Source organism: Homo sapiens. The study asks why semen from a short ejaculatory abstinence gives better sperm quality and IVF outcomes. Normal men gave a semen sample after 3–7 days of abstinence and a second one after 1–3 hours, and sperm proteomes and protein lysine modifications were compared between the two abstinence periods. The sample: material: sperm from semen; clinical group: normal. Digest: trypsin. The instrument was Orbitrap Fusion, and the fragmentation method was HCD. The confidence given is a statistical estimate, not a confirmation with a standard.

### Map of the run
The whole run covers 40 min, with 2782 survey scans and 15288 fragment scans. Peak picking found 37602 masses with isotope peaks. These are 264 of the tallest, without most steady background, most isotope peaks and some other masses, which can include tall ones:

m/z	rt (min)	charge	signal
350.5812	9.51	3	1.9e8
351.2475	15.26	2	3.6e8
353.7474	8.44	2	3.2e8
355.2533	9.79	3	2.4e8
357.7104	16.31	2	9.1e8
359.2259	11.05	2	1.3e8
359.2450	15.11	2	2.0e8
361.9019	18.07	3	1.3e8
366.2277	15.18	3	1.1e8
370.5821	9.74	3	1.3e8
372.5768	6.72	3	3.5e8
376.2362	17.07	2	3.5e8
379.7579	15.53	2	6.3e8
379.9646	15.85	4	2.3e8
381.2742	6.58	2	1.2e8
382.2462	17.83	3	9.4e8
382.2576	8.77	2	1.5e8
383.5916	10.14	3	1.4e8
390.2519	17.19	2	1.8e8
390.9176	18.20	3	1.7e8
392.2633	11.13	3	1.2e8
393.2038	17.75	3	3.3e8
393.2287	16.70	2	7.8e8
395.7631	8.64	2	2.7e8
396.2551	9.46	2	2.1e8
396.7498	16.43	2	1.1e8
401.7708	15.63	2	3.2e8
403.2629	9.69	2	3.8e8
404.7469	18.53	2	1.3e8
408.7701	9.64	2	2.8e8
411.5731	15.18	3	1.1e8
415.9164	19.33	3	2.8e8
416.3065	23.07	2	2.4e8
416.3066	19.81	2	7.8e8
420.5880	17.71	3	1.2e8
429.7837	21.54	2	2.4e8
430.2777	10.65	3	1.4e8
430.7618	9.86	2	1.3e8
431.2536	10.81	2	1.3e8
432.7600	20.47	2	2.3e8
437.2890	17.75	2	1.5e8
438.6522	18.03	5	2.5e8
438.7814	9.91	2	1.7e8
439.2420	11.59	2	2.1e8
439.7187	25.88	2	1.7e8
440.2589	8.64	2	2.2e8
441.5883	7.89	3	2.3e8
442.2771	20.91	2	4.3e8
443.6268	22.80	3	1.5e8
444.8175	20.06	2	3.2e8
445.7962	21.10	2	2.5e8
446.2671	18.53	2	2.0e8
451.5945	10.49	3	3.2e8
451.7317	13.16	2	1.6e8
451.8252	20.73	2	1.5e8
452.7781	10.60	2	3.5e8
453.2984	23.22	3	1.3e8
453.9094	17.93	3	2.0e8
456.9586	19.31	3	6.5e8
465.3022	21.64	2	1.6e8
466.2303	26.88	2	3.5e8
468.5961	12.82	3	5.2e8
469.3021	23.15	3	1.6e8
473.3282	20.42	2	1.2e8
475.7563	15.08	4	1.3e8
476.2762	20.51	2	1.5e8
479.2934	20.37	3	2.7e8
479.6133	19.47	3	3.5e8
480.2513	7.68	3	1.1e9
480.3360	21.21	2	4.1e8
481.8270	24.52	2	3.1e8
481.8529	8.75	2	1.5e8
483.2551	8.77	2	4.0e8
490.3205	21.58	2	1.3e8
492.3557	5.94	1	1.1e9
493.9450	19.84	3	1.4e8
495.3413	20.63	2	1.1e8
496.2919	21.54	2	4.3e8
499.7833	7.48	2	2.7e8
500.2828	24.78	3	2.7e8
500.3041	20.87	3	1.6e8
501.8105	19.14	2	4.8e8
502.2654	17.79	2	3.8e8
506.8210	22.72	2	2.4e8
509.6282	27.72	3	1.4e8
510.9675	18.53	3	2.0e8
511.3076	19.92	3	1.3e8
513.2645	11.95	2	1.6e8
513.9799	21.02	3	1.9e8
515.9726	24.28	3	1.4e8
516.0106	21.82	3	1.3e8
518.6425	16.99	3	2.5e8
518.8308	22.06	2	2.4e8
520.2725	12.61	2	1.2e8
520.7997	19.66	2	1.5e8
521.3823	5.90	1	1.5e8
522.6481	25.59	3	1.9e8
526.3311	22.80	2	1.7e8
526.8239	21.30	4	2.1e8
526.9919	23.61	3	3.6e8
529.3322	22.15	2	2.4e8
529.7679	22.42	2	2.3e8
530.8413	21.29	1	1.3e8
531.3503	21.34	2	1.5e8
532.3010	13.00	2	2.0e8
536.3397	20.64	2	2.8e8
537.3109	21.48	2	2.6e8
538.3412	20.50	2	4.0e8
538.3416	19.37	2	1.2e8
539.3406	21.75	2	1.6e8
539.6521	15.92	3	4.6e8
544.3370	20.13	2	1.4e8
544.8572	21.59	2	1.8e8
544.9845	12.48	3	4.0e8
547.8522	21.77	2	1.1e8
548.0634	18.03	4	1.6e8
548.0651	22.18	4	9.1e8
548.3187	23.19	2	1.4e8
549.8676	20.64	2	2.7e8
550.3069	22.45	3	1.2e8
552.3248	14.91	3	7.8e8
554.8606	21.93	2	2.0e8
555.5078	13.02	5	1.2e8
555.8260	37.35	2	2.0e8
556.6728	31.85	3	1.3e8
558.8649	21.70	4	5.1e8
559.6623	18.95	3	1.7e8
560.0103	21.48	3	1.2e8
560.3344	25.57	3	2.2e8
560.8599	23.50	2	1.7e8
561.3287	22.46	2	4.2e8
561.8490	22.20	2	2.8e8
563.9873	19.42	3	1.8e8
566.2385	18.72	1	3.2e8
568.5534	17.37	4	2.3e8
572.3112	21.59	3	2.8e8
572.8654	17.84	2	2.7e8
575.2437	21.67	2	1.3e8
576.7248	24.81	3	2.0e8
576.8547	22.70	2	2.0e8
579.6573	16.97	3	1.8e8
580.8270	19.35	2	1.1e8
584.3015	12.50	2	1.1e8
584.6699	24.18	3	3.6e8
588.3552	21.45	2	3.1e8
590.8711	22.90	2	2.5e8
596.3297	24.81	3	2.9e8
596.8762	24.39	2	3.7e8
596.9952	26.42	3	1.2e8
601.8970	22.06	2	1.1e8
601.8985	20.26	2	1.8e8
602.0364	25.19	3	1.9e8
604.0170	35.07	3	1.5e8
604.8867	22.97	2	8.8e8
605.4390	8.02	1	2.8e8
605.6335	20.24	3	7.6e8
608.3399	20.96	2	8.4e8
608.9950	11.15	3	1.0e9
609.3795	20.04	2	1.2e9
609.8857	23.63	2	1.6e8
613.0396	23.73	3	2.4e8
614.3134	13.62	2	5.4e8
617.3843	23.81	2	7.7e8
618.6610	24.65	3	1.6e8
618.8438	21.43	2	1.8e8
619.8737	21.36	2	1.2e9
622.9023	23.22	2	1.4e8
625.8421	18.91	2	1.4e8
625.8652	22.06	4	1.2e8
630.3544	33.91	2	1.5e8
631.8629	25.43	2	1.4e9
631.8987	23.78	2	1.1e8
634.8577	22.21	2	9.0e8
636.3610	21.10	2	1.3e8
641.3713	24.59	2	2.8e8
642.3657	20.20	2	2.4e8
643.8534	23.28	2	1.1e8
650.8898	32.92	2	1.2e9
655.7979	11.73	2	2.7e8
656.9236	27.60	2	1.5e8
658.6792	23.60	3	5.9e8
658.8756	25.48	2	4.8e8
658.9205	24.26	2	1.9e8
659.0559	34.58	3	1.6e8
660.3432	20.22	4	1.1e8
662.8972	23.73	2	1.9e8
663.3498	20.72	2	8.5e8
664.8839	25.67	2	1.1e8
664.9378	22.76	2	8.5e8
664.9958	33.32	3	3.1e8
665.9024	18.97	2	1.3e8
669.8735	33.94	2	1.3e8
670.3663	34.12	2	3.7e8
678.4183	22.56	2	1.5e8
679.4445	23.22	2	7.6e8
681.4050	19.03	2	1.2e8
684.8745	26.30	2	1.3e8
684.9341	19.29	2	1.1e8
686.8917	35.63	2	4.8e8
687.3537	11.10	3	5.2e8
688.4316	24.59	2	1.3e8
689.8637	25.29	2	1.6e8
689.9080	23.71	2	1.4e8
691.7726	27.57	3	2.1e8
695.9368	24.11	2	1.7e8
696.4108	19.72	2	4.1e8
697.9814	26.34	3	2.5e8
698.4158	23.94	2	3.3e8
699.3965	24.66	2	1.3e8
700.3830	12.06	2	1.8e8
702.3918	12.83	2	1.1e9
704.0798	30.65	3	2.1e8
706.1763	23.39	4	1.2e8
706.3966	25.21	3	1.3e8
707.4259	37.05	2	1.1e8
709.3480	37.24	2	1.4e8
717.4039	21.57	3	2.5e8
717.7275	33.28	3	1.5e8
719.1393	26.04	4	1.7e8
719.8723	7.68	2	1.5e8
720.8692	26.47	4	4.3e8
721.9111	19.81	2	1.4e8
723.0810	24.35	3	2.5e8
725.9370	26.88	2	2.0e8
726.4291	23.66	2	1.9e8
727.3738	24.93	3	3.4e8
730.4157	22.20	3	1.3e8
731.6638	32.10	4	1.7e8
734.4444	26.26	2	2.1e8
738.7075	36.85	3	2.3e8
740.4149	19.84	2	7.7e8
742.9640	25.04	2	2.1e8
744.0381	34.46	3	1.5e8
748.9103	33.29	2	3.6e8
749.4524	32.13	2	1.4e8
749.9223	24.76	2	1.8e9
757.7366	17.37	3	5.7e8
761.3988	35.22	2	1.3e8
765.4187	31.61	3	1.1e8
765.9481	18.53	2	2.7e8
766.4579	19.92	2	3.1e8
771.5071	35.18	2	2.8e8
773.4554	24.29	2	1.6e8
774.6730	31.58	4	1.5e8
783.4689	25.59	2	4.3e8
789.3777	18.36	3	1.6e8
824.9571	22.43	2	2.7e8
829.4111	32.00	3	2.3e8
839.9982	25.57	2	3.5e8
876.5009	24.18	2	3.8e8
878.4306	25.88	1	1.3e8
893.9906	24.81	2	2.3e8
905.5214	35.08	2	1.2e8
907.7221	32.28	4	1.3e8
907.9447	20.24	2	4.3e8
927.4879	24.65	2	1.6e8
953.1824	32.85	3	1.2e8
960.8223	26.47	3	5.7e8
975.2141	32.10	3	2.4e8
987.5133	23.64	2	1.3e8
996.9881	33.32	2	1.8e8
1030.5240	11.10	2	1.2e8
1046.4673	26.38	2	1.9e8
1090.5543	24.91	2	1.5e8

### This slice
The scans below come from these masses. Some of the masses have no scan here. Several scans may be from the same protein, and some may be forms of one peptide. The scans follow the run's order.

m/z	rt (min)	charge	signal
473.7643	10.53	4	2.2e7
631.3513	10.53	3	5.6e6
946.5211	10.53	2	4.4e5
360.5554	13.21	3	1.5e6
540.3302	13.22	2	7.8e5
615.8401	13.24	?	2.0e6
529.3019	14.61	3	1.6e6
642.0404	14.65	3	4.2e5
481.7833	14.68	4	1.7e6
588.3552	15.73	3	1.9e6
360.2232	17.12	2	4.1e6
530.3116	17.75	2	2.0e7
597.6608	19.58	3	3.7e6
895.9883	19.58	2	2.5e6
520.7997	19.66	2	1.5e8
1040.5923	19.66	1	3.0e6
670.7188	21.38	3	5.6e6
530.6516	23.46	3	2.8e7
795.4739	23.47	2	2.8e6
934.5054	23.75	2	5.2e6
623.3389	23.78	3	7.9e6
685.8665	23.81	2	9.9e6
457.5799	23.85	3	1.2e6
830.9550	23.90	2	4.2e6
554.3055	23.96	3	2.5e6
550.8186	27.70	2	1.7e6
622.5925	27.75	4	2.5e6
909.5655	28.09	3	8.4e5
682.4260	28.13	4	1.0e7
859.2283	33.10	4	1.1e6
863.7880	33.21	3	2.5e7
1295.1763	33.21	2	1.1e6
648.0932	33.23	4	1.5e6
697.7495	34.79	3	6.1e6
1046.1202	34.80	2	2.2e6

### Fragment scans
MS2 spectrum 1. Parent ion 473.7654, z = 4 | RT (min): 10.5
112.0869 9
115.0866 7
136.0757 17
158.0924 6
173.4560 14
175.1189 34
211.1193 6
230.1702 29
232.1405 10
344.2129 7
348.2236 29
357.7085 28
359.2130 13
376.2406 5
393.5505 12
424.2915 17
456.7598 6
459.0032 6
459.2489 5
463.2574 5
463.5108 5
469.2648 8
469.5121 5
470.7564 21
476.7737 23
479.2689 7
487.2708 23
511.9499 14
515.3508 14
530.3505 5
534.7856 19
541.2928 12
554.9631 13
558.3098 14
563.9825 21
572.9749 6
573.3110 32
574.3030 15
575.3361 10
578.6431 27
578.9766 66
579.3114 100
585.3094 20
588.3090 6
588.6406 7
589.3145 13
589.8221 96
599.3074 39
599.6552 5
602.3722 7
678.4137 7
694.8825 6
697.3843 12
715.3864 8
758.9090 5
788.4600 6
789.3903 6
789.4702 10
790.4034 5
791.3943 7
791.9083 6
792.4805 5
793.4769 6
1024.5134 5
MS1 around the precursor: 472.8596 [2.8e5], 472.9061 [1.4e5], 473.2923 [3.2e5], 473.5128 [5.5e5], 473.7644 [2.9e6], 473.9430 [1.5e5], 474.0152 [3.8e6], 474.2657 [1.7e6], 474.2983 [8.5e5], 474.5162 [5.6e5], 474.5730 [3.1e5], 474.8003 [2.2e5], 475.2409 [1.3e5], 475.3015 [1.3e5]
Ranking:
#1 [+229.1629]-EQARPEQEYK[+229.1629]R 99%
From: Actin-like protein 9 (ACTL9, Q8TC94)
Fragment annotation:
112.0869	imm. R-NH3
136.0757	imm. Y
158.0924	y1-NH3
175.1189	y1
230.1702	whole tag
348.2236	y3++
357.7085	b4++
359.2130	b1
393.5505	y7+++
469.2648	y9+++
469.5121	p-NH3++++
470.7564	b6++
476.7737	y5++
487.2708	b2
511.9499	y10+++
515.3508	y2-NH3
534.7856	b7++
541.2928	y6++
558.3098	b3
573.3110	b10+++
589.8221	y7++
599.3074	b8++
678.4137	y3-NH3
694.8825	y9-NH3++
697.3843	b4-NH3
758.9090	y10-NH3++

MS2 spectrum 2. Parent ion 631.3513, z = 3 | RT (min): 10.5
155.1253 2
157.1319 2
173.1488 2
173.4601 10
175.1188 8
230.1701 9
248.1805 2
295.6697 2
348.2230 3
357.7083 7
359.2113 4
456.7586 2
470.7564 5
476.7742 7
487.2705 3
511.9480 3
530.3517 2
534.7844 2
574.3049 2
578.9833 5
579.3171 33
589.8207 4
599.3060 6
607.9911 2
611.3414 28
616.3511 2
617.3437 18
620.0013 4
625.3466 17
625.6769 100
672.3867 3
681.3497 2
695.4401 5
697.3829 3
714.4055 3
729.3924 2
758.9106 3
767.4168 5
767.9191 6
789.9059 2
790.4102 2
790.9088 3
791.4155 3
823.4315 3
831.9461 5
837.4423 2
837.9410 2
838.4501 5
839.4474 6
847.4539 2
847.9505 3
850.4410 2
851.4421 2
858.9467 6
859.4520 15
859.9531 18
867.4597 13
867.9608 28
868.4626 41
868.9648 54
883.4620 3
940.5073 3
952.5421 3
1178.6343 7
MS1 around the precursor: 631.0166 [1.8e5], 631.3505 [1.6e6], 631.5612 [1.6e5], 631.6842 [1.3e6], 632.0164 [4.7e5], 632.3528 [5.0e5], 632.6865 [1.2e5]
The same neutral mass as scan 1, at another charge and at about the same time. The peaks in common include that scan's b6++, b7++, b8++, y1, y3++, y5++, y7++ and y10+++.
Ranking:
#1 [+229.1629]-EQARPEQEYK[+229.1629]R 99%
From: Actin-like protein 9 (ACTL9, Q8TC94)
Fragment annotation:
175.1188	y1
230.1701	whole tag
348.2230	y3++
357.7083	b4++
359.2113	b1
470.7564	b6++
476.7742	y5++
487.2705	b2
511.9480	y10+++
534.7844	b7++
589.8207	y7++
599.3060	b8++
625.3466	p-H2O+++
625.6769	p-NH3+++
695.4401	y3
697.3829	b4-NH3
714.4055	b4
758.9106	y10-NH3++
767.4168	y10++
767.9191	y10++ M+1
940.5073	b6
952.5421	y5
1178.6343	y7

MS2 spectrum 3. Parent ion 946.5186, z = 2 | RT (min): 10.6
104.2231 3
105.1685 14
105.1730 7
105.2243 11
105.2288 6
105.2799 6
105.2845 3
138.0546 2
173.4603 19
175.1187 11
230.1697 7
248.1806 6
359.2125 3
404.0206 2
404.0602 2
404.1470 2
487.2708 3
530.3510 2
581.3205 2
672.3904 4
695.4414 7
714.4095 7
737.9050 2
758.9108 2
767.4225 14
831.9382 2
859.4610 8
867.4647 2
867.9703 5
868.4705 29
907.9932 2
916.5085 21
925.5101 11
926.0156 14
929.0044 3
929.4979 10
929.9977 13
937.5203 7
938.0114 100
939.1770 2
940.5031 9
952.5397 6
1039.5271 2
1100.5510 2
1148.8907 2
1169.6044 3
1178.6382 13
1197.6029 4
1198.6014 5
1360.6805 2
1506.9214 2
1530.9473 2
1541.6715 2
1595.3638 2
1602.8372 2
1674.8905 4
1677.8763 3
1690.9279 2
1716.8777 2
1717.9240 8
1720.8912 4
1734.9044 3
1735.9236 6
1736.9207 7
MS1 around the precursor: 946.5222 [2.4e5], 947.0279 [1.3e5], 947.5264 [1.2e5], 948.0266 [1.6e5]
The same neutral mass as scan 2, in a different charge state and at about the same time. Shared peaks include scan 2's b2, b4, b6, y1, y3, y5, y7 and y10++.
Ranking:
#1 [+229.1629]-EQARPEQEYK[+229.1629]R 99%
From: Actin-like protein 9 (ACTL9, Q8TC94)
Fragment annotation:
175.1187	y1
230.1697	whole tag
359.2125	b1
487.2708	b2
695.4414	y3
714.4095	b4
758.9108	y10-NH3++
767.4225	y10++
859.4610	b10++
937.5203	p-H2O++
938.0114	p-NH3++
940.5031	b6
952.5397	y5
1169.6044	a8
1178.6382	y7
1197.6029	b8
1198.6014	b8 M+1
1717.9240	b10

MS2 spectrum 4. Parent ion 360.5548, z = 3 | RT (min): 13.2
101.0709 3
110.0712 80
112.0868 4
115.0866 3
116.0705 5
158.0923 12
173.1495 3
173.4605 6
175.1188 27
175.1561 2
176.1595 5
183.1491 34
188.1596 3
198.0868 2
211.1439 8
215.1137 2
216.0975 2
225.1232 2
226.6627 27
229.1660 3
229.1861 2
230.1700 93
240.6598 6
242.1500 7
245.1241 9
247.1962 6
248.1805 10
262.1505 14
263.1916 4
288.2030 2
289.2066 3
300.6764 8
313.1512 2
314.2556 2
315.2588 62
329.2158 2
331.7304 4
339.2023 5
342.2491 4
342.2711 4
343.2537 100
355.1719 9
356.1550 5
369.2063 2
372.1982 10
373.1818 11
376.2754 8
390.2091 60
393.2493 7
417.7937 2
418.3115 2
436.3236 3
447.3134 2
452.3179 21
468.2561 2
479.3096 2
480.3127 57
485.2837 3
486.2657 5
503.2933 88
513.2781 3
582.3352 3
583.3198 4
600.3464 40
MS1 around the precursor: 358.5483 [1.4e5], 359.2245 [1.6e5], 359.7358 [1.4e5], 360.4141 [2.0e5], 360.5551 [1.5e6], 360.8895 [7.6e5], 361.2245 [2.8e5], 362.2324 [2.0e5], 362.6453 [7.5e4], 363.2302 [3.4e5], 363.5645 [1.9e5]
Ranking:
#1 [+229.1629]-IHPLQSR 99%
From: Phosphoinositide 3-kinase regulatory subunit 4 (PIK3R4, Q99570)
Fragment annotation:
101.0709	imm. Q
110.0712	imm. H
112.0868	imm. R-NH3
158.0923	y1-NH3
175.1188	y1
183.1491	int PL-CO
198.0868	int QS-H2O
211.1439	int PL
216.0975	int QS
230.1700	whole tag
240.6598	b2++
242.1500	int LQ
245.1241	y2-NH3
262.1505	y2
300.6764	y5++
315.2588	a1
339.2023	int PLQ
343.2537	b1
369.2063	y6++
372.1982	y3-H2O
373.1818	y3-NH3
390.2091	y3
452.3179	a2
480.3127	b2
485.2837	y4-H2O
486.2657	y4-NH3
503.2933	y4
582.3352	y5-H2O
583.3198	y5-NH3
600.3464	y5

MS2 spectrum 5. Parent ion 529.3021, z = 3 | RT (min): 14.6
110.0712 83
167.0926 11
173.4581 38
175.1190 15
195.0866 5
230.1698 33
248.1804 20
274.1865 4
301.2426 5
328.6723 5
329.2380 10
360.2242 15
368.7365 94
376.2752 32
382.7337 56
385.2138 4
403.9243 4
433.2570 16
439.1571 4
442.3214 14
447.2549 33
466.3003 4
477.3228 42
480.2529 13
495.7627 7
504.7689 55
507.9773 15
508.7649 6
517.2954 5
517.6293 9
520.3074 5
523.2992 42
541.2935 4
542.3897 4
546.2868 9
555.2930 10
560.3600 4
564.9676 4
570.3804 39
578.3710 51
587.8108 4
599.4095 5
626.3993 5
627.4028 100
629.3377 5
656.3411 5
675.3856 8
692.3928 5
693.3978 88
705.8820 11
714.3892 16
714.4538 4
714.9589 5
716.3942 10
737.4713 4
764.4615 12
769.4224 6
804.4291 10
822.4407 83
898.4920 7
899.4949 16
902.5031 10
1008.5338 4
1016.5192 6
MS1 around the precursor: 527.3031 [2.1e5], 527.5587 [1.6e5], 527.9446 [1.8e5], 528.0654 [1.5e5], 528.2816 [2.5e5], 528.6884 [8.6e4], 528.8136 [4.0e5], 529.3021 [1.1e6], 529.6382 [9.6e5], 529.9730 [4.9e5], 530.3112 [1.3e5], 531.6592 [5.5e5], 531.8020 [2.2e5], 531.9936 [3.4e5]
Ranking:
#1 [+229.1629]-VLQGHEDTTK[+229.1629] 99%
From: TBC1 domain family member 8 (TBC1D8, O95759)
Fragment annotation:
110.0712	imm. H
167.0926	int GH-CO
195.0866	int GH
230.1698	whole tag
301.2426	a1
329.2380	b1
376.2752	y1
382.7337	b5++
439.1571	int GHED
442.3214	b2
447.2549	b6++
477.3228	y2
480.2529	y6++
495.7627	b7-H2O++
504.7689	b7++
508.7649	y7++
523.2992	p-H2O+++
542.3897	a3
546.2868	b8-H2O++
555.2930	b8++
560.3600	y3-H2O
570.3804	b3
578.3710	y3
599.4095	a4
627.4028	b4
629.3377	y9++
675.3856	y4-H2O
693.3978	y4
764.4615	b5
804.4291	y5-H2O
822.4407	y5
1008.5338	b7
1016.5192	y7

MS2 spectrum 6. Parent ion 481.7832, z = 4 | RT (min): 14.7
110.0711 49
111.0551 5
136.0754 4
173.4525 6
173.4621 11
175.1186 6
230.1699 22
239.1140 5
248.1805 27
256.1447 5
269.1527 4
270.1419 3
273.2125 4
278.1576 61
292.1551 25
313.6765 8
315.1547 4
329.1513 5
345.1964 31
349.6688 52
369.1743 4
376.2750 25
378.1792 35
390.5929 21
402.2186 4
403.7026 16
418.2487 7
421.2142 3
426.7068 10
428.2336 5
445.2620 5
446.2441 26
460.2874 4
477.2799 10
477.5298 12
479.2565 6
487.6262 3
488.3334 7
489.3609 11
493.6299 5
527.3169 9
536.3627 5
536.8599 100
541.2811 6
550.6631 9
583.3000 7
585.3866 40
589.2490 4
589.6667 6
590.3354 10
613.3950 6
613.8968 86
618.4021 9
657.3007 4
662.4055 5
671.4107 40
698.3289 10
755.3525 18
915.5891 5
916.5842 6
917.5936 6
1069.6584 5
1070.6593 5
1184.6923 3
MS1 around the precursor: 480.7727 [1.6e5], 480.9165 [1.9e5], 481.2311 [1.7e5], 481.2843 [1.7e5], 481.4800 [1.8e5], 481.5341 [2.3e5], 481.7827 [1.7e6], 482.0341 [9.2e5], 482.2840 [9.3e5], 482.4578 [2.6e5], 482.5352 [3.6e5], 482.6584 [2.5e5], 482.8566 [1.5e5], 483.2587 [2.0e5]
Ranking:
#1 [+229.1629]-DTHDGPPK[+229.1629]EIK[+229.1629] 99%
From: Coiled-coil domain-containing protein 83 (CCDC83, Q8IWF9)
Fragment annotation:
110.0711	imm. H
230.1699	whole tag
239.1140	int TH
292.1551	b3++
345.1964	b1
349.6688	b4++
369.1743	b5-H2O++
376.2750	y1
378.1792	b5++
390.5929	y6+++
418.2487	a2
426.7068	b6++
428.2336	b2-H2O
446.2441	b2
477.2799	p-H2O++++
477.5298	p-NH3++++
479.2565	b9+++
488.3334	y4++
489.3609	y2
493.6299	y9+++
527.3169	y10+++
536.8599	y5++
583.3000	b3
585.3866	y6++
613.8968	y7++
618.4021	y3
662.4055	y8-H2O++
671.4107	y8++
698.3289	b4
755.3525	b5

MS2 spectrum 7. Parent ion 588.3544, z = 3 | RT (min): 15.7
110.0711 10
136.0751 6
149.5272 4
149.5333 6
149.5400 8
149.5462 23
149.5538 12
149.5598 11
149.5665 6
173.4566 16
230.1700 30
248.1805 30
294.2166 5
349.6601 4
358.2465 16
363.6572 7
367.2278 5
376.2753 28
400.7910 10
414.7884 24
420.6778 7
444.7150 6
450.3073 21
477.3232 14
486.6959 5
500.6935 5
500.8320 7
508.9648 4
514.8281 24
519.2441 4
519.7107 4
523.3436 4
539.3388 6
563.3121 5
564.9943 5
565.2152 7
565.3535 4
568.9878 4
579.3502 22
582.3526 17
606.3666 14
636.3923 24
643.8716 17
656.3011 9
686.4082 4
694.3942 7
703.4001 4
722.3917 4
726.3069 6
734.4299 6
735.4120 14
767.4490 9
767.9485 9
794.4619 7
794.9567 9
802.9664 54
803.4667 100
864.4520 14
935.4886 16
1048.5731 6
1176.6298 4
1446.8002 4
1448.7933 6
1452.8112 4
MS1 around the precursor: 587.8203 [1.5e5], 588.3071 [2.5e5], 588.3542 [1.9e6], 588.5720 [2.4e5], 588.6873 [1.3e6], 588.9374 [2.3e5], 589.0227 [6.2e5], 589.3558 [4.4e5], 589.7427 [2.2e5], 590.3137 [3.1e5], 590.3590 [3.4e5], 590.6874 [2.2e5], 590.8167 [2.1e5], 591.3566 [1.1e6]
Ranking:
#1 [+229.1629]-K[+229.1629]QLAEEETK[+229.1629] 99%
From: E3 ubiquitin-protein ligase HUWE1 (HUWE1, Q7Z6Z7)
Fragment annotation:
230.1700	whole tag
294.2166	b1++
358.2465	b2++
376.2753	y1
414.7884	b3++
450.3073	b4++
477.3232	y2
514.8281	b5++
579.3502	b6++
582.3526	p-H2O+++
606.3666	y3
643.8716	b7++
694.3942	b8++
735.4120	y4
864.4520	y5
935.4886	y6
1048.5731	y7
1176.6298	y8

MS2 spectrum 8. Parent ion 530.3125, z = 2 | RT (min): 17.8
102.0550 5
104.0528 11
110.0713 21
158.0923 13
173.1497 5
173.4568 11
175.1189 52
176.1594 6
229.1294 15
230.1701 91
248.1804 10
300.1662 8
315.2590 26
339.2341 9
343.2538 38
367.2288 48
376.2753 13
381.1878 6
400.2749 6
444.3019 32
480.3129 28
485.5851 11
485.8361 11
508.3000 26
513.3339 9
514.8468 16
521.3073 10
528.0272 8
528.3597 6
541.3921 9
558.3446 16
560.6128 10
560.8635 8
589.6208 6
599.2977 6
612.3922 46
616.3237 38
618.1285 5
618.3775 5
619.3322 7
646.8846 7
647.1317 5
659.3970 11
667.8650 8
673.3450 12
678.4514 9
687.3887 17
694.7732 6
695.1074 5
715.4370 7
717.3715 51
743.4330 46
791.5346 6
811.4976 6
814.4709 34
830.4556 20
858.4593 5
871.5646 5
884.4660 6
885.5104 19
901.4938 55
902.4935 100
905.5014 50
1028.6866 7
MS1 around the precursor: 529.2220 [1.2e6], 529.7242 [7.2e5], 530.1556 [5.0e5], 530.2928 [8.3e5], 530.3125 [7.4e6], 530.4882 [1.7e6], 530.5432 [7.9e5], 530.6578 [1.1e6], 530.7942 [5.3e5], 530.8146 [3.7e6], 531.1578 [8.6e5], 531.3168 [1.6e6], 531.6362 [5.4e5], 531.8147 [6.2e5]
Ranking:
#1 [+229.1629]-ITPAMAAR 99%
From: E3 ubiquitin-protein ligase HUWE1 (HUWE1, Q7Z6Z7)
Fragment annotation:
104.0528	imm. M
158.0923	y1-NH3
175.1189	y1
229.1294	y2-NH3
230.1701	whole tag
300.1662	y3-NH3
315.2590	a1
343.2538	b1
444.3019	b2
521.3073	p-H2O++
599.2977	y6-NH3
612.3922	b4
616.3237	y6
715.4370	a5
717.3715	y7
743.4330	b5
814.4709	b6
885.5104	b7

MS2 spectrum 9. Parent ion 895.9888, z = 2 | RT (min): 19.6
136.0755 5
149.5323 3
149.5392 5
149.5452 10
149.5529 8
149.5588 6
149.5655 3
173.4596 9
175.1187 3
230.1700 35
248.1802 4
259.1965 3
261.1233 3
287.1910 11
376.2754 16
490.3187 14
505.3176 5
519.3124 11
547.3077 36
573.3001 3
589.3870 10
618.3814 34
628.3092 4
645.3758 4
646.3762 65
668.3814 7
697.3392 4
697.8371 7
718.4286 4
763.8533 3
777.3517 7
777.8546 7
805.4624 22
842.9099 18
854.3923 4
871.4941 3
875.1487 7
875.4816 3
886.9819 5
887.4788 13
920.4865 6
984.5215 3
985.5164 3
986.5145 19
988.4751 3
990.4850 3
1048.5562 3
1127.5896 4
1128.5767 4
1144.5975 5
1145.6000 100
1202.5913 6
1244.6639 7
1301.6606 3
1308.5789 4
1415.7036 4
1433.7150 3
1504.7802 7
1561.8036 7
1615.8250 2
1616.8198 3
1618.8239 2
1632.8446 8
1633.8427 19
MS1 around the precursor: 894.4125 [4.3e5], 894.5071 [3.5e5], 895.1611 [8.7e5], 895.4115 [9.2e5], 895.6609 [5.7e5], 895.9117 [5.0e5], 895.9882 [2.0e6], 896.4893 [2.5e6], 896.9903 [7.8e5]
Ranking:
#1 [+229.1629]-GPYVPQDSEVNK[+229.1629] 99%
From: Uncharacterized protein SPEM3 (SPEM3, A0A1B0GUW6)
Fragment annotation:
136.0755	imm. Y
230.1700	whole tag
259.1965	a1
261.1233	int PY
287.1910	b1
376.2754	y1
490.3187	y2
519.3124	a3
547.3077	b3
573.3001	y8++
589.3870	y3
618.3814	a4
646.3762	b4
718.4286	y4
805.4624	y5
871.4941	b6
886.9819	p-H2O++
887.4788	p-NH3++
920.4865	y6
986.5145	b7
1048.5562	y7
1127.5896	y8-H2O
1128.5767	y8-NH3
1145.6000	y8
1202.5913	b9
1244.6639	y9
1301.6606	b10
1415.7036	b11
1504.7802	y11

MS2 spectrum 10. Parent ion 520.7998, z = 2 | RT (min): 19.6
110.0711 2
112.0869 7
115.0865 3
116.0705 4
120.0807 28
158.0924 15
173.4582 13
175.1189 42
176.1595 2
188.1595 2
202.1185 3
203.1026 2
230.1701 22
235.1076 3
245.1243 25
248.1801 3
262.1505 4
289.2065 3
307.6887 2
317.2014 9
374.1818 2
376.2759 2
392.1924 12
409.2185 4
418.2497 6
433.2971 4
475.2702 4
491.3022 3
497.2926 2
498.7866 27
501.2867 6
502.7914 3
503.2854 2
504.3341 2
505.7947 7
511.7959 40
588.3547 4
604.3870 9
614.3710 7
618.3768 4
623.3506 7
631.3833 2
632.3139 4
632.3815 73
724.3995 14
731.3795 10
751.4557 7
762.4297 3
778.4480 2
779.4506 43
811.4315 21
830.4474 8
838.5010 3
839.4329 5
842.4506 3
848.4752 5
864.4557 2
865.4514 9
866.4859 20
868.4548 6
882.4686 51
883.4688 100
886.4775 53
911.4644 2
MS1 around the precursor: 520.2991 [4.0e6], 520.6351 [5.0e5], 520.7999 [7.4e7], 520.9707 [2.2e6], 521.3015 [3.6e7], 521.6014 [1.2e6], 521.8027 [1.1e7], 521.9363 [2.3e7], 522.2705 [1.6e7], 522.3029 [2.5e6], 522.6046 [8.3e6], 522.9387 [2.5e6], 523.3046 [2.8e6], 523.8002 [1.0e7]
Ranking:
#1 [+229.1629]-STTLFSR 90%
From: ATP-citrate synthase (ACLY, P53396)
Fragment annotation:
112.0869	imm. R-NH3
120.0807	imm. F
158.0924	y1-NH3
175.1189	y1
203.1026	int TT
230.1701	whole tag
235.1076	int FS
245.1243	y2-NH3
262.1505	y2
289.2065	a1
317.2014	b1
392.1924	y3-NH3
409.2185	y3
418.2497	b2
491.3022	a3
501.2867	b3-H2O
511.7959	p-H2O++
604.3870	a4
614.3710	b4-H2O
623.3506	y5
632.3815	b4
724.3995	y6
751.4557	a5
779.4506	b5
848.4752	b6-H2O
866.4859	b6

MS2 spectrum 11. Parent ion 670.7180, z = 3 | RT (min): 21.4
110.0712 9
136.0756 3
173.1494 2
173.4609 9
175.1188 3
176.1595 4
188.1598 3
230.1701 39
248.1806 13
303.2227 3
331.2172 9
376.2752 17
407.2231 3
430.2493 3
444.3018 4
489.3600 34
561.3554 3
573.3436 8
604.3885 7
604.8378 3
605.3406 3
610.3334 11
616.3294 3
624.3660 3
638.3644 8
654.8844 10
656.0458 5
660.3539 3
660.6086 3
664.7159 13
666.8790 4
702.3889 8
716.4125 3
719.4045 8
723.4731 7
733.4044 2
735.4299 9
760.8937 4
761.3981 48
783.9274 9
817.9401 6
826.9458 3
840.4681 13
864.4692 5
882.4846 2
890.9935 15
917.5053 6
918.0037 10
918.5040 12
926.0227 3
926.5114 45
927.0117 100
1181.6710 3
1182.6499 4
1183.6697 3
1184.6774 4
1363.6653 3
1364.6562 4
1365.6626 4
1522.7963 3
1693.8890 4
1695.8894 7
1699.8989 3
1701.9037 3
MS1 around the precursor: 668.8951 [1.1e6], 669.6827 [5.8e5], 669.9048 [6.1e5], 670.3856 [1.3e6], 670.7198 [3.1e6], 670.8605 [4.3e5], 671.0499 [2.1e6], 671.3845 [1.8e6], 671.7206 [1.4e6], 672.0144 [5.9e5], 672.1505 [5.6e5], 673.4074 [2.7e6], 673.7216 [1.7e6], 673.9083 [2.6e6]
Ranking:
#1 [+229.1629]-TLEESK[+229.1629]EMDIK[+229.1629] 99%
From: E3 ubiquitin-protein ligase HUWE1 (HUWE1, Q7Z6Z7)
Fragment annotation:
230.1701	whole tag
303.2227	a1
331.2172	b1
376.2752	y1
444.3018	b2
489.3600	y2
573.3436	b3
604.3885	y3
638.3644	b7++
654.8844	y7++
664.7159	p-H2O+++
702.3889	b4
719.4045	y8++
735.4299	y4
761.3981	b9++
783.9274	y9++
817.9401	b10++
840.4681	y10++
864.4692	y5

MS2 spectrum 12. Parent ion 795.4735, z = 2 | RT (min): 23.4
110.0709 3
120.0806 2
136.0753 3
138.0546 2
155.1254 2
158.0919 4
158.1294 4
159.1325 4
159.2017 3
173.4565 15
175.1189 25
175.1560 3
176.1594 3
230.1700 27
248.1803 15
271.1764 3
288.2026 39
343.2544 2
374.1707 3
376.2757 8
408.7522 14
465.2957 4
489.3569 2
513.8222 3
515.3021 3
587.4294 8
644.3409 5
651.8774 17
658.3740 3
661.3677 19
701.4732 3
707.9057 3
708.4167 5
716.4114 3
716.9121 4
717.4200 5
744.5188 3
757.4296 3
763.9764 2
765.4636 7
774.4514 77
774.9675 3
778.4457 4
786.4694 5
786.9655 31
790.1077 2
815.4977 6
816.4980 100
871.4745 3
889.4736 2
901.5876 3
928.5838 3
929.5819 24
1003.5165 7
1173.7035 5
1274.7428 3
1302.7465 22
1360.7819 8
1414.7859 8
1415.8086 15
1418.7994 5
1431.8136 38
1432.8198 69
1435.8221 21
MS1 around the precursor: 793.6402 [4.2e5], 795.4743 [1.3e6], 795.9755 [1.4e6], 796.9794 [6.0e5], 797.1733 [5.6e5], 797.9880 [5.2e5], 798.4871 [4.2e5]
Ranking:
#1 [+229.1629]-K[+229.1629]NDIPFELR 99%
From: Glutathione S-transferase theta-1 (GSTT1, P30711)
Fragment annotation:
120.0806	imm. F
158.0919	y1-NH3
175.1189	y1
230.1700	whole tag
271.1764	y2-NH3
288.2026	y2
374.1707	int PFE
465.2957	b4++
513.8222	b5++
587.4294	b1
644.3409	y5-NH3
651.8774	b7++
661.3677	y5
701.4732	b2
708.4167	b8++
757.4296	y6-NH3
774.4514	y6
786.4694	p-H2O++
786.9655	p-NH3++
816.4980	b3
871.4745	y7-H2O
889.4736	y7
901.5876	a4
929.5819	b4
1003.5165	y8
1173.7035	b6
1274.7428	a7
1302.7465	b7

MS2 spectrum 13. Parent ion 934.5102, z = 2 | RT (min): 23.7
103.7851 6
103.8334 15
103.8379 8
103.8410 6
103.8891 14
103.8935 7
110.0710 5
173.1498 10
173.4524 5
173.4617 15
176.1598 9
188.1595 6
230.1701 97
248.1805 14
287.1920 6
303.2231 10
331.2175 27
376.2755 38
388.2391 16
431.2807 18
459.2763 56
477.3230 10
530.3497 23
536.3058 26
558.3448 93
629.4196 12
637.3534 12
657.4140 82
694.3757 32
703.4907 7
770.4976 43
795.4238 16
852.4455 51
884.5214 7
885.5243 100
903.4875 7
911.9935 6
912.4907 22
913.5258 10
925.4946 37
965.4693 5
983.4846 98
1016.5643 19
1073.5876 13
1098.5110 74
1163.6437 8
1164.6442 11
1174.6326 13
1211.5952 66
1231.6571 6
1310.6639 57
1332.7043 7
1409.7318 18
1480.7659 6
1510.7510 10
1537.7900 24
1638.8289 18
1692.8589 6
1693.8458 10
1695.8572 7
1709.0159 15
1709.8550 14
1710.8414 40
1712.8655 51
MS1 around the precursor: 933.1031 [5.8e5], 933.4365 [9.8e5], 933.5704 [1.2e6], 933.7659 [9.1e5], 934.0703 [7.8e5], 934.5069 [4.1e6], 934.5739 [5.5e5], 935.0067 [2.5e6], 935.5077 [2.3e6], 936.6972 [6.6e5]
Ranking:
#1 [+229.1629]-TGAVVIDMGTGTC[+57.0215]K[+229.1629] 99%
From: Actin-like protein 9 (ACTL9, Q8TC94)
Fragment annotation:
230.1701	whole tag
303.2231	a1
331.2175	b1
376.2755	y1
388.2391	b2
431.2807	a3
459.2763	b3
530.3497	a4
536.3058	y2
558.3448	b4
629.4196	a5
637.3534	y3
657.4140	b5
694.3757	y4
770.4976	b6
795.4238	y5
852.4455	y6
885.5243	b7
925.4946	p-H2O++
965.4693	y7-H2O
983.4846	y7
1016.5643	b8
1073.5876	b9
1098.5110	y8
1174.6326	b10
1211.5952	y9
1231.6571	b11
1310.6639	y10
1332.7043	b12
1409.7318	y11
1480.7659	y12
1537.7900	y13

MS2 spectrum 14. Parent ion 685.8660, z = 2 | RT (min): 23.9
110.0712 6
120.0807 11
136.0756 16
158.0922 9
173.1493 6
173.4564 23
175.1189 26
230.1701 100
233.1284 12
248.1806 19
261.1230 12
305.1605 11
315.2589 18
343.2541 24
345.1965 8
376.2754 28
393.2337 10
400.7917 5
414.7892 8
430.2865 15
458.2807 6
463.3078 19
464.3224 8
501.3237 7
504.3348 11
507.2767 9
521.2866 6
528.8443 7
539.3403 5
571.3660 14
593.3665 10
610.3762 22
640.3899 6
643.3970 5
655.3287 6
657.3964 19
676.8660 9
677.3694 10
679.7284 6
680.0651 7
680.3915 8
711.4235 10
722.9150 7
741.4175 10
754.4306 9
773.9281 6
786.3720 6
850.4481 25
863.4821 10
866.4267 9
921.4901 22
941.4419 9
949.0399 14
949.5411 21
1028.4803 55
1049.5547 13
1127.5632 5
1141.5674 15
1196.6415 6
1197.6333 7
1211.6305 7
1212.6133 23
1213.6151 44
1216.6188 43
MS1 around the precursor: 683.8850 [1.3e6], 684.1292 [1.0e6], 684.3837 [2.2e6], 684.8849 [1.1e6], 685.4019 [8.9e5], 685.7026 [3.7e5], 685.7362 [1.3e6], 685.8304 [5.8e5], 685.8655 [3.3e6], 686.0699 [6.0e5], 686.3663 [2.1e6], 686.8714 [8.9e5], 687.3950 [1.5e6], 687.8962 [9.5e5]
Ranking:
#1 [+229.1629]-ISAADYAQFR 99%
From: Cilia- and flagella-associated protein 263 (CFAP263, Q9H0I3)
Fragment annotation:
120.0807	imm. F
136.0756	imm. Y
158.0922	y1-NH3
175.1189	y1
230.1701	whole tag
305.1605	y2-NH3
315.2589	a1
343.2541	b1
430.2865	b2
501.3237	b3
521.2866	y4
676.8660	p-H2O++
677.3694	p-H2O++ M+1
850.4481	b6
921.4901	b7
941.4419	y8
1028.4803	y9
1049.5547	b8

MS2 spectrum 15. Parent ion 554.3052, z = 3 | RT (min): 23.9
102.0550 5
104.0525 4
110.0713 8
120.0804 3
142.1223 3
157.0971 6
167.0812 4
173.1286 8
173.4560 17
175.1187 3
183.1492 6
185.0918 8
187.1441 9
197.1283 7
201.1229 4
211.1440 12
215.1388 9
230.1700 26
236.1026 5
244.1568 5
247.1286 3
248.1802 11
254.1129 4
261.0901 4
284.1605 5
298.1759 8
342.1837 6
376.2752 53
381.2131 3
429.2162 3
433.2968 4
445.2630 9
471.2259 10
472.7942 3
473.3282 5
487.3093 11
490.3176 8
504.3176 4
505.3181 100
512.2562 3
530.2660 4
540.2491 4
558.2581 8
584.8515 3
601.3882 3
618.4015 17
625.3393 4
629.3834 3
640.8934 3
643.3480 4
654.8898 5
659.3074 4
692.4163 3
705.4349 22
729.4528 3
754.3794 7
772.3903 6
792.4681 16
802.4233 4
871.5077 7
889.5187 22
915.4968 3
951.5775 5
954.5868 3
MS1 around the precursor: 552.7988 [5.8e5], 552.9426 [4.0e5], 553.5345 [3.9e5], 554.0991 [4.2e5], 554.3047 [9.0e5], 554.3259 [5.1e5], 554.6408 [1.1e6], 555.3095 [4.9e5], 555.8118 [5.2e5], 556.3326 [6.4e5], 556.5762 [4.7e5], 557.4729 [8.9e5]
Ranking:
#1 ITSPLMEPSSIEK[+229.1629] 98%
From: Proteasome subunit alpha type-5 (PSMA5, P28066)
Fragment annotation:
102.0550	imm. E
104.0525	imm. M
157.0971	int SP-CO
167.0812	int SP-H2O
173.1286	int SI-CO
183.1492	int PL-CO
185.0918	int SP
187.1441	a2
197.1283	b2-H2O
201.1229	int SI
211.1440	int PL
215.1388	b2
230.1700	whole tag
244.1568	y2-H2O++
261.0901	int ME
284.1605	b3-H2O
298.1759	int SPL
342.1837	int PLM
376.2752	y1
381.2131	b4-H2O
429.2162	int SPLM
445.2630	y6++
471.2259	int PLME
487.3093	y2-H2O
505.3181	y2
618.4015	y3
625.3393	b6-H2O
643.3480	b6
705.4349	y4
754.3794	b7-H2O
772.3903	b7
792.4681	y5
871.5077	y6-H2O
889.5187	y6

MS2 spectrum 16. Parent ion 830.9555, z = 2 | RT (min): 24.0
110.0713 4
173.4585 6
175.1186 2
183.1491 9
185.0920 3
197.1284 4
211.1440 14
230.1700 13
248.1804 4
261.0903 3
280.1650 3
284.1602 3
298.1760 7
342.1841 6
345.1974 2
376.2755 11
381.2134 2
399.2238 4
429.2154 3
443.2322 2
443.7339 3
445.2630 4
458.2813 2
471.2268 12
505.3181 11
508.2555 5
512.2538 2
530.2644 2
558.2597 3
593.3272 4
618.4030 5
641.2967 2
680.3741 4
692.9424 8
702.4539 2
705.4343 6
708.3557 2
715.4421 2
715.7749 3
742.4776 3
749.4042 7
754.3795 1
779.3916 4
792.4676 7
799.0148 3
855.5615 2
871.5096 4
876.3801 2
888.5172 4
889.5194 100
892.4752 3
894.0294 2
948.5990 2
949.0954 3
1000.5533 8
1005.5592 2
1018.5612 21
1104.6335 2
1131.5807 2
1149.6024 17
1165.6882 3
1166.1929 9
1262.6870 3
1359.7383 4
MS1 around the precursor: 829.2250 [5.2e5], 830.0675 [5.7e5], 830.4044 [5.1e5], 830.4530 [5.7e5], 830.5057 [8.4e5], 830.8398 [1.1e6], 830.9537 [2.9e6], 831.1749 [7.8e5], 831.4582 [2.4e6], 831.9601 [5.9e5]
Same neutral mass as scan 15, at another charge and at about the same time. Recurring here: that scan's y1, y2, y3, y4, y5, y6 and y6++.
Ranking:
#1 ITSPLMEPSSIEK[+229.1629] 99%
From: Proteasome subunit alpha type-5 (PSMA5, P28066)
Fragment annotation:
183.1491	int PL-CO
185.0920	int SP
197.1284	b2-H2O
211.1440	int PL
230.1700	whole tag
261.0903	int ME
280.1650	int SPL-H2O
284.1602	b3-H2O
298.1760	int SPL
342.1841	int PLM
376.2755	y1
381.2134	b4-H2O
399.2238	b4
429.2154	int SPLM
445.2630	y6++
471.2268	int PLME
505.3181	y2
618.4030	y3
680.3741	y10++
705.4343	y4
754.3795	b7-H2O
792.4676	y5
871.5096	y6-H2O
889.5194	y6
1000.5533	y7-H2O
1018.5612	y7
1149.6024	y8
1262.6870	y9
1359.7383	y10

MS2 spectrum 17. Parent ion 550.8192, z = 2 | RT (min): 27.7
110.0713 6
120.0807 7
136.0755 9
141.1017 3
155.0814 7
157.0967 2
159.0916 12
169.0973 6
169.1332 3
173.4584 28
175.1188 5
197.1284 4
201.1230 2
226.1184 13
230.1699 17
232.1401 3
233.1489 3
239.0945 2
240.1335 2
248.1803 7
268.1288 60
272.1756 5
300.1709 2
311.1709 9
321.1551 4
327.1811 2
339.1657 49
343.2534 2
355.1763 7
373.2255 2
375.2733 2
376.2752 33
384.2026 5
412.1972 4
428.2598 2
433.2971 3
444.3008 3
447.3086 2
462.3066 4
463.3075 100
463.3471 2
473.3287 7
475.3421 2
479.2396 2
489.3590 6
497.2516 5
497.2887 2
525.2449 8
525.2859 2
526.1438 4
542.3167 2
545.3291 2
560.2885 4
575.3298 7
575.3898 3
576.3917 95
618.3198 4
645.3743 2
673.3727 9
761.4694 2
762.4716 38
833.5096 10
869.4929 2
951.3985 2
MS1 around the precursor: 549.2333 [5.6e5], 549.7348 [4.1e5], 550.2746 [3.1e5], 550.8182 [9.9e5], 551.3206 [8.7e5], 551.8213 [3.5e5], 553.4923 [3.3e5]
Ranking:
#1 [+42.0106]-AGPAWISK[+229.1629] 98%
From: Isocitrate dehydrogenase [NAD] subunit alpha, mitochondrial (IDH3A, P50213)
Fragment annotation:
141.1017	int PA-CO
155.0814	int GP
159.0916	imm. W
169.0973	int PA
201.1230	int IS
226.1184	int GPA
230.1699	whole tag
240.1335	a3
268.1288	b3
272.1756	int WI-CO
300.1709	int WI
311.1709	a4
321.1551	b4-H2O
339.1657	b4
355.1763	int PAW
373.2255	y4-NH3++
376.2752	y1
412.1972	int GPAW
463.3075	y2
497.2516	a5
525.2449	b5
576.3917	y3
762.4716	y4
833.5096	y5

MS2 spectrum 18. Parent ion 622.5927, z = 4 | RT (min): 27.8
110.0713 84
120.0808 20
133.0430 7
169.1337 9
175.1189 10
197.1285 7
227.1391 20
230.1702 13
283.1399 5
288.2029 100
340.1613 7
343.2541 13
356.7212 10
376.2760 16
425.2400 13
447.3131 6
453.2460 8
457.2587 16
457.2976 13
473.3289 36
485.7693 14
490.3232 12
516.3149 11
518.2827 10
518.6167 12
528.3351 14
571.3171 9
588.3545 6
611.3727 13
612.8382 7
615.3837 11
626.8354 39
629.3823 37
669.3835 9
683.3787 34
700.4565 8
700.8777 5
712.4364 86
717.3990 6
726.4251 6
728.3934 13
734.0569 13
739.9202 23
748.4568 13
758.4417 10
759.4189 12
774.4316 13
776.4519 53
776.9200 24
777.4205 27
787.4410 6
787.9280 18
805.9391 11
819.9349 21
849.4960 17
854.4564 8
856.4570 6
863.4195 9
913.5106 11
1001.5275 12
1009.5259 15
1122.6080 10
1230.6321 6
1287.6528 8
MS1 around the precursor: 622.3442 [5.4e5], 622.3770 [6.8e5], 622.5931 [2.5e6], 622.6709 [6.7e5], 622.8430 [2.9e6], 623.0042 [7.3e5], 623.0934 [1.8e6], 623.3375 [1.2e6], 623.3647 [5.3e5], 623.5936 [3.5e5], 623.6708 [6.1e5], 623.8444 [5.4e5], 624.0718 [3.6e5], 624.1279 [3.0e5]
Ranking:
#1 [+229.1629]-GGLATFHGPGQLLC[+57.0215]HPVLDLR 99%
From: Octanoyl-[acyl-carrier-protein]:protein N-octanoyltransferase LIPT2, mitochondrial (LIPT2, A6NK58)
Fragment annotation:
110.0713	imm. H
120.0808	imm. F
133.0430	imm. C(cam)
169.1337	int PV-CO
175.1189	y1
197.1285	int PV
230.1702	whole tag
283.1399	int PGQ
288.2029	y2
340.1613	int GPGQ
356.7212	y6++
425.2400	int PVLD
457.2587	b7++
457.2976	b3
485.7693	b8++
516.3149	y4
528.3351	b4
611.3727	b5-H2O
615.3837	y5
626.8354	b11++
629.3823	b5
683.3787	b12++
712.4364	y6
734.0569	b19+++
739.9202	b13++
748.4568	a6
758.4417	b6-H2O
759.4189	y13++
776.4519	b6
787.9280	y14++
819.9349	b14++
849.4960	y7
856.4570	y15++
913.5106	b7
1009.5259	y8
1122.6080	y9

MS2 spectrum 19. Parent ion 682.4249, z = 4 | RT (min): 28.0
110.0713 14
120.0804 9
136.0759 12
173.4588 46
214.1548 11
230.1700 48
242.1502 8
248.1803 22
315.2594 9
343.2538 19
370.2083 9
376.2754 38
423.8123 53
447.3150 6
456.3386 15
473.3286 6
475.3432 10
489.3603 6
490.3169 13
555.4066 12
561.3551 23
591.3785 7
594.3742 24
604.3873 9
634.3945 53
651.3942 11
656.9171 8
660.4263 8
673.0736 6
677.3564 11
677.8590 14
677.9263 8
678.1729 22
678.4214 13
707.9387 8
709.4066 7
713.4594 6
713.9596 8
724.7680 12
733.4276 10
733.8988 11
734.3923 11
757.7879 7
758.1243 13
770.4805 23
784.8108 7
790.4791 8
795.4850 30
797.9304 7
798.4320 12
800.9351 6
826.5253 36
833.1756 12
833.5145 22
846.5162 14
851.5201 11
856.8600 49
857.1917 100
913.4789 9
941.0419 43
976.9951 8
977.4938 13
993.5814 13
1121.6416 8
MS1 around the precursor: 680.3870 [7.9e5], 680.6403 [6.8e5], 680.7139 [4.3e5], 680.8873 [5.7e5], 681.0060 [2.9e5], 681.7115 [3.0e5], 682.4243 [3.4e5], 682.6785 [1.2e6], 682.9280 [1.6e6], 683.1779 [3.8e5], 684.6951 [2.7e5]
Ranking:
#1 [+229.1629]-LLVGVDEK[+229.1629]LNPEDIK[+229.1629]K[+229.1629] 99%
From: ATP-citrate synthase (ACLY, P53396)
Fragment annotation:
230.1700	whole tag
315.2594	a1
343.2538	b1
376.2754	y1
423.8123	y3++
456.3386	b2
555.4066	b3
591.3785	y9+++
594.3742	y6++
634.3945	y10+++
651.3942	y7++
656.9171	b8++
677.9263	p-H2O++++
678.1729	p-NH3++++
678.4214	p-NH3++++ M+1
707.9387	y8++
713.4594	b9++
713.9596	b9++ M+1
724.7680	y13+++
757.7879	y14+++
758.1243	y14+++ M+1
770.4805	b10++
795.4850	y15+++
826.5253	b6
941.0419	b13++

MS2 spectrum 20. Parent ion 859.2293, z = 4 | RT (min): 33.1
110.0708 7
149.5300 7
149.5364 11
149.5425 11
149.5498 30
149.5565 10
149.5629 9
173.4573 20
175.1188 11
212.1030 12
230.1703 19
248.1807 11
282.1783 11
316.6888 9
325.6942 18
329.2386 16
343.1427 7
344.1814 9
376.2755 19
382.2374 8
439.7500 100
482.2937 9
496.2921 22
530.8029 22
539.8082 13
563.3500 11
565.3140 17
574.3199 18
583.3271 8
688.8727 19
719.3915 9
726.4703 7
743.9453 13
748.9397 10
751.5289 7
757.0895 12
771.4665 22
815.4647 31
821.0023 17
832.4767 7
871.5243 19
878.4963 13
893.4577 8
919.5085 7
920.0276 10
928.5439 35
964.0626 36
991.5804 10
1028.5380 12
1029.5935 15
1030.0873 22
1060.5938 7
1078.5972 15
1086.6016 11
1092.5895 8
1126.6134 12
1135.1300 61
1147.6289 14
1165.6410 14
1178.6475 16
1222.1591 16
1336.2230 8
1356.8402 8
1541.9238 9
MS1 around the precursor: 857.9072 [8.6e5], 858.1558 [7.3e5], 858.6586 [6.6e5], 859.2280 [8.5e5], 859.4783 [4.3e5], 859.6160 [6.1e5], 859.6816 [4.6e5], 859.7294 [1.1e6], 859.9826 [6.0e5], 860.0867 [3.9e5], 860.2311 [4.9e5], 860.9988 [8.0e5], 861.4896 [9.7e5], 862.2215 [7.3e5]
Ranking:
#1 [+229.1629]-VPHSLDLSSPNMANTVNAALK[+229.1629]PLETLSR 99%
From: E3 ubiquitin-protein ligase HUWE1 (HUWE1, Q7Z6Z7)
Fragment annotation:
110.0708	imm. H
175.1188	y1
212.1030	int PN
230.1703	whole tag
282.1783	b3++
316.6888	b4-H2O++
325.6942	b4++
329.2386	b1
343.1427	int PNM
344.1814	int LET
382.2374	b5++
439.7500	b6++
496.2921	b7++
530.8029	b8-H2O++
539.8082	b8++
563.3500	b3
574.3199	b9-H2O++
583.3271	b9++
688.8727	b11++
757.0895	y19+++
771.4665	y12++
815.4647	y7
821.0023	y13++
871.5243	y14++
878.4963	b6
920.0276	y15-NH3++
928.5439	y15++
964.0626	y16++
991.5804	b7
1060.5938	b8-H2O
1086.6016	y18++
1126.6134	y19-NH3++
1135.1300	y19++
1147.6289	b9-H2O
1165.6410	b9
1178.6475	y20++
1222.1591	y21++
1336.2230	y23++
1356.8402	y10
1541.9238	y12

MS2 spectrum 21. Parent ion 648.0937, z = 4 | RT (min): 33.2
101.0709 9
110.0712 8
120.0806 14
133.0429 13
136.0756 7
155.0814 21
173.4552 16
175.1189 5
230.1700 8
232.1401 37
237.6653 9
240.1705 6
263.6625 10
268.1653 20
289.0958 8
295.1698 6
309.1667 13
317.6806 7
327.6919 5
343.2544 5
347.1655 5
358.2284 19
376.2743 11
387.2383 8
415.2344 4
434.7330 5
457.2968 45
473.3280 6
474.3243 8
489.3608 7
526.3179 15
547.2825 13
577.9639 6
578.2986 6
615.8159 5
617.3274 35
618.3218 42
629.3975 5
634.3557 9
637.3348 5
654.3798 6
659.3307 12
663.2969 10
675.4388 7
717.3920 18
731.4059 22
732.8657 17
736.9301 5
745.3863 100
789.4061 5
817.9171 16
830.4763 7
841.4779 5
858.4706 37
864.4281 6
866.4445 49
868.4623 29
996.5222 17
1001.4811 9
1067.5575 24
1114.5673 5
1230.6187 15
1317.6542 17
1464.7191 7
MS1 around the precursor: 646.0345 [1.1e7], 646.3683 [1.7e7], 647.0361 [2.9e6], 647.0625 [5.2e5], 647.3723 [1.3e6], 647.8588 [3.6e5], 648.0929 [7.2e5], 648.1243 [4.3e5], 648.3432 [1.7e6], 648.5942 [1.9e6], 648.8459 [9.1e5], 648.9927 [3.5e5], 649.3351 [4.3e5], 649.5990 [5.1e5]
Ranking:
#1 [+229.1629]-QVC[+57.0215]QLPGLFSYAQHIASIDGR 99%
From: Mitochondrial carrier homolog 2 (MTCH2, Q9Y6C9)
Fragment annotation:
101.0709	imm. Q
110.0712	imm. H
120.0806	imm. F
133.0429	imm. C(cam)
136.0756	imm. Y
155.0814	int PG
175.1189	y1
230.1700	whole tag
232.1401	y2
268.1653	int LPG
289.0958	int C[+57.0215]Q
347.1655	y3
358.2284	b1
415.2344	int PGLF
434.7330	y8++
457.2968	b2
547.2825	y5
577.9639	y16+++
578.2986	y16+++ M+1
615.8159	y11++
617.3274	b3
618.3218	y6
659.3307	y12++
717.3920	a4
731.4059	y7
732.8657	y13++
745.3863	b4
789.4061	y14++
817.9171	y15++
830.4763	a5
858.4706	b5
866.4445	y16++
868.4623	y8
996.5222	y9
1067.5575	y10
1230.6187	y11
1317.6542	y12
1464.7191	y13

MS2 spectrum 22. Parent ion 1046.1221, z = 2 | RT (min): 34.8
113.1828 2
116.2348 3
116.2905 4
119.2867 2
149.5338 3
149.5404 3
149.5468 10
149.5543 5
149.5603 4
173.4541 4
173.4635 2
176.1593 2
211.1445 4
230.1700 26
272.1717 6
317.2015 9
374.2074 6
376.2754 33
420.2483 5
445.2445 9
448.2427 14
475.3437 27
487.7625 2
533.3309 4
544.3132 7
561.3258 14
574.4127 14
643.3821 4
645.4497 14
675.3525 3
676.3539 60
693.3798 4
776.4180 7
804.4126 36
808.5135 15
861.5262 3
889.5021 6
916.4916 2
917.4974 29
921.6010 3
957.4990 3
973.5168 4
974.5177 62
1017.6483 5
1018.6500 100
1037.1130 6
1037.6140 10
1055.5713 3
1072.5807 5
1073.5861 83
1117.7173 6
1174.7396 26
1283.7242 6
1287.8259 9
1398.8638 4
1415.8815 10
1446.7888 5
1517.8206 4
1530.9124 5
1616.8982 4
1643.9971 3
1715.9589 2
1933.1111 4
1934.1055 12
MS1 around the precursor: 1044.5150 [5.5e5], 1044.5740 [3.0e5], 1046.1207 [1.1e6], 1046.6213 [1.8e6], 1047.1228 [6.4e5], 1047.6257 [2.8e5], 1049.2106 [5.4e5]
Ranking:
#1 [+229.1629]-SMLDQLGVPLYAVVK[+229.1629] 99%
From: Peroxiredoxin-like 2A (PRXL2A, Q9BRX8)
Fragment annotation:
211.1445	int PL
230.1700	whole tag
317.2015	b1
374.2074	int PLY
376.2754	y1
420.2483	a2
445.2445	int PLYA
448.2427	b2
475.3437	y2
533.3309	a3
544.3132	int PLYAV
561.3258	b3
574.4127	y3
643.3821	int PLYAVV
645.4497	y4
676.3539	b4
776.4180	a5
804.4126	b5
808.5135	y5
889.5021	a6
917.4974	b6
921.6010	y6
957.4990	b7-NH3
974.5177	b7
1018.6500	y7
1037.1130	p-H2O++
1037.6140	p-NH3++
1055.5713	b8-H2O
1073.5861	b8
1117.7173	y8
1174.7396	y9
1283.7242	b10
1287.8259	y10
1398.8638	y11-NH3
1415.8815	y11
1446.7888	b11
1517.8206	b12
1530.9124	y12
1616.8982	b13
1643.9971	y13
1715.9589	b14

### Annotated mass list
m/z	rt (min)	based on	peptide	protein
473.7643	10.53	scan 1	[+229.1629]-EQARPEQEYK[+229.1629]R	ACTL9
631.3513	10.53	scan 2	[+229.1629]-EQARPEQEYK[+229.1629]R	ACTL9
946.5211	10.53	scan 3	[+229.1629]-EQARPEQEYK[+229.1629]R	ACTL9
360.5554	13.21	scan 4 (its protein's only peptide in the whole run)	[+229.1629]-IHPLQSR	PIK3R4 (rests on one peptide)
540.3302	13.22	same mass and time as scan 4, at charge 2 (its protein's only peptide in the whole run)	[+229.1629]-IHPLQSR	PIK3R4 (rests on one peptide)
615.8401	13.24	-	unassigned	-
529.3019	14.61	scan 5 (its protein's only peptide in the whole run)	[+229.1629]-VLQGHEDTTK[+229.1629]	TBC1D8 (rests on one peptide)
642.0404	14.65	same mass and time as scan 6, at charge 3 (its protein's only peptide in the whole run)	[+229.1629]-DTHDGPPK[+229.1629]EIK[+229.1629]	CCDC83 (rests on one peptide)
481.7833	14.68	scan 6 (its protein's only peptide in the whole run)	[+229.1629]-DTHDGPPK[+229.1629]EIK[+229.1629]	CCDC83 (rests on one peptide)
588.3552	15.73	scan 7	[+229.1629]-K[+229.1629]QLAEEETK[+229.1629]	HUWE1
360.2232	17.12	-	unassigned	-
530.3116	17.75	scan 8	[+229.1629]-ITPAMAAR	HUWE1
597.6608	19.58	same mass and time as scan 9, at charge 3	[+229.1629]-GPYVPQDSEVNK[+229.1629]	SPEM3
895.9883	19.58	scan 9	[+229.1629]-GPYVPQDSEVNK[+229.1629]	SPEM3
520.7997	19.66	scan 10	[+229.1629]-STTLFSR	ACLY
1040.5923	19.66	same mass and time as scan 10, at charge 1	[+229.1629]-STTLFSR	ACLY
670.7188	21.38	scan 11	[+229.1629]-TLEESK[+229.1629]EMDIK[+229.1629]	HUWE1
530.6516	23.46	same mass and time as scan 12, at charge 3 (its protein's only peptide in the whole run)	[+229.1629]-K[+229.1629]NDIPFELR	GSTT1 (rests on one peptide)
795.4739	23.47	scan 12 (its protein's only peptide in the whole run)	[+229.1629]-K[+229.1629]NDIPFELR	GSTT1 (rests on one peptide)
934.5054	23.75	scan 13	[+229.1629]-TGAVVIDMGTGTC[+57.0215]K[+229.1629]	ACTL9
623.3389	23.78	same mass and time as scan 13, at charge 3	[+229.1629]-TGAVVIDMGTGTC[+57.0215]K[+229.1629]	ACTL9
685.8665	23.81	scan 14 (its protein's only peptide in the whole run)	[+229.1629]-ISAADYAQFR	CFAP263 (rests on one peptide)
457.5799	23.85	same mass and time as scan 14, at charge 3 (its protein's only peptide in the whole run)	[+229.1629]-ISAADYAQFR	CFAP263 (rests on one peptide)
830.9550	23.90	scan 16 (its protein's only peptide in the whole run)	ITSPLMEPSSIEK[+229.1629]	PSMA5 (rests on one peptide)
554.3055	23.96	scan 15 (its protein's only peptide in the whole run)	ITSPLMEPSSIEK[+229.1629]	PSMA5 (rests on one peptide)
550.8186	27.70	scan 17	[+42.0106]-AGPAWISK[+229.1629]	IDH3A
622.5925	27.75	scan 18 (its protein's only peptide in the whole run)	[+229.1629]-GGLATFHGPGQLLC[+57.0215]HPVLDLR	LIPT2 (rests on one peptide)
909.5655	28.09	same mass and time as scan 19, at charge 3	[+229.1629]-LLVGVDEK[+229.1629]LNPEDIK[+229.1629]K[+229.1629]	ACLY
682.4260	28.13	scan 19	[+229.1629]-LLVGVDEK[+229.1629]LNPEDIK[+229.1629]K[+229.1629]	ACLY
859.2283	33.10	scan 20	[+229.1629]-VPHSLDLSSPNMANTVNAALK[+229.1629]PLETLSR	HUWE1
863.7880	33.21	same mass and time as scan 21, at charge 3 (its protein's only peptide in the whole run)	[+229.1629]-QVC[+57.0215]QLPGLFSYAQHIASIDGR	MTCH2 (rests on one peptide)
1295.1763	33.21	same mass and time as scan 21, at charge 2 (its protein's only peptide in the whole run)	[+229.1629]-QVC[+57.0215]QLPGLFSYAQHIASIDGR	MTCH2 (rests on one peptide)
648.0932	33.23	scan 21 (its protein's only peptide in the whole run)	[+229.1629]-QVC[+57.0215]QLPGLFSYAQHIASIDGR	MTCH2 (rests on one peptide)
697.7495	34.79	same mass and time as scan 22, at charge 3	[+229.1629]-SMLDQLGVPLYAVVK[+229.1629]	PRXL2A
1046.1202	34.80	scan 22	[+229.1629]-SMLDQLGVPLYAVVK[+229.1629]	PRXL2A

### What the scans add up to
- Scans 1, 2, 3 and 13: 2 peptides of Actin-like protein 9 (ACTL9, Q8TC94). These scans cover residues 49-62 and 268-278 of its 416 residues.
- Scans 7, 8, 11 and 20: 4 peptides of E3 ubiquitin-protein ligase HUWE1 (HUWE1, Q7Z6Z7). These scans cover residues 1038-1045, 1703-1713, 2228-2255 and 2695-2703 of its 4374 residues.
- Scans 10 and 19: 2 peptides of ATP-citrate synthase (ACLY, P53396). These scans cover residues 152-167 and 489-495 of its 1101 residues.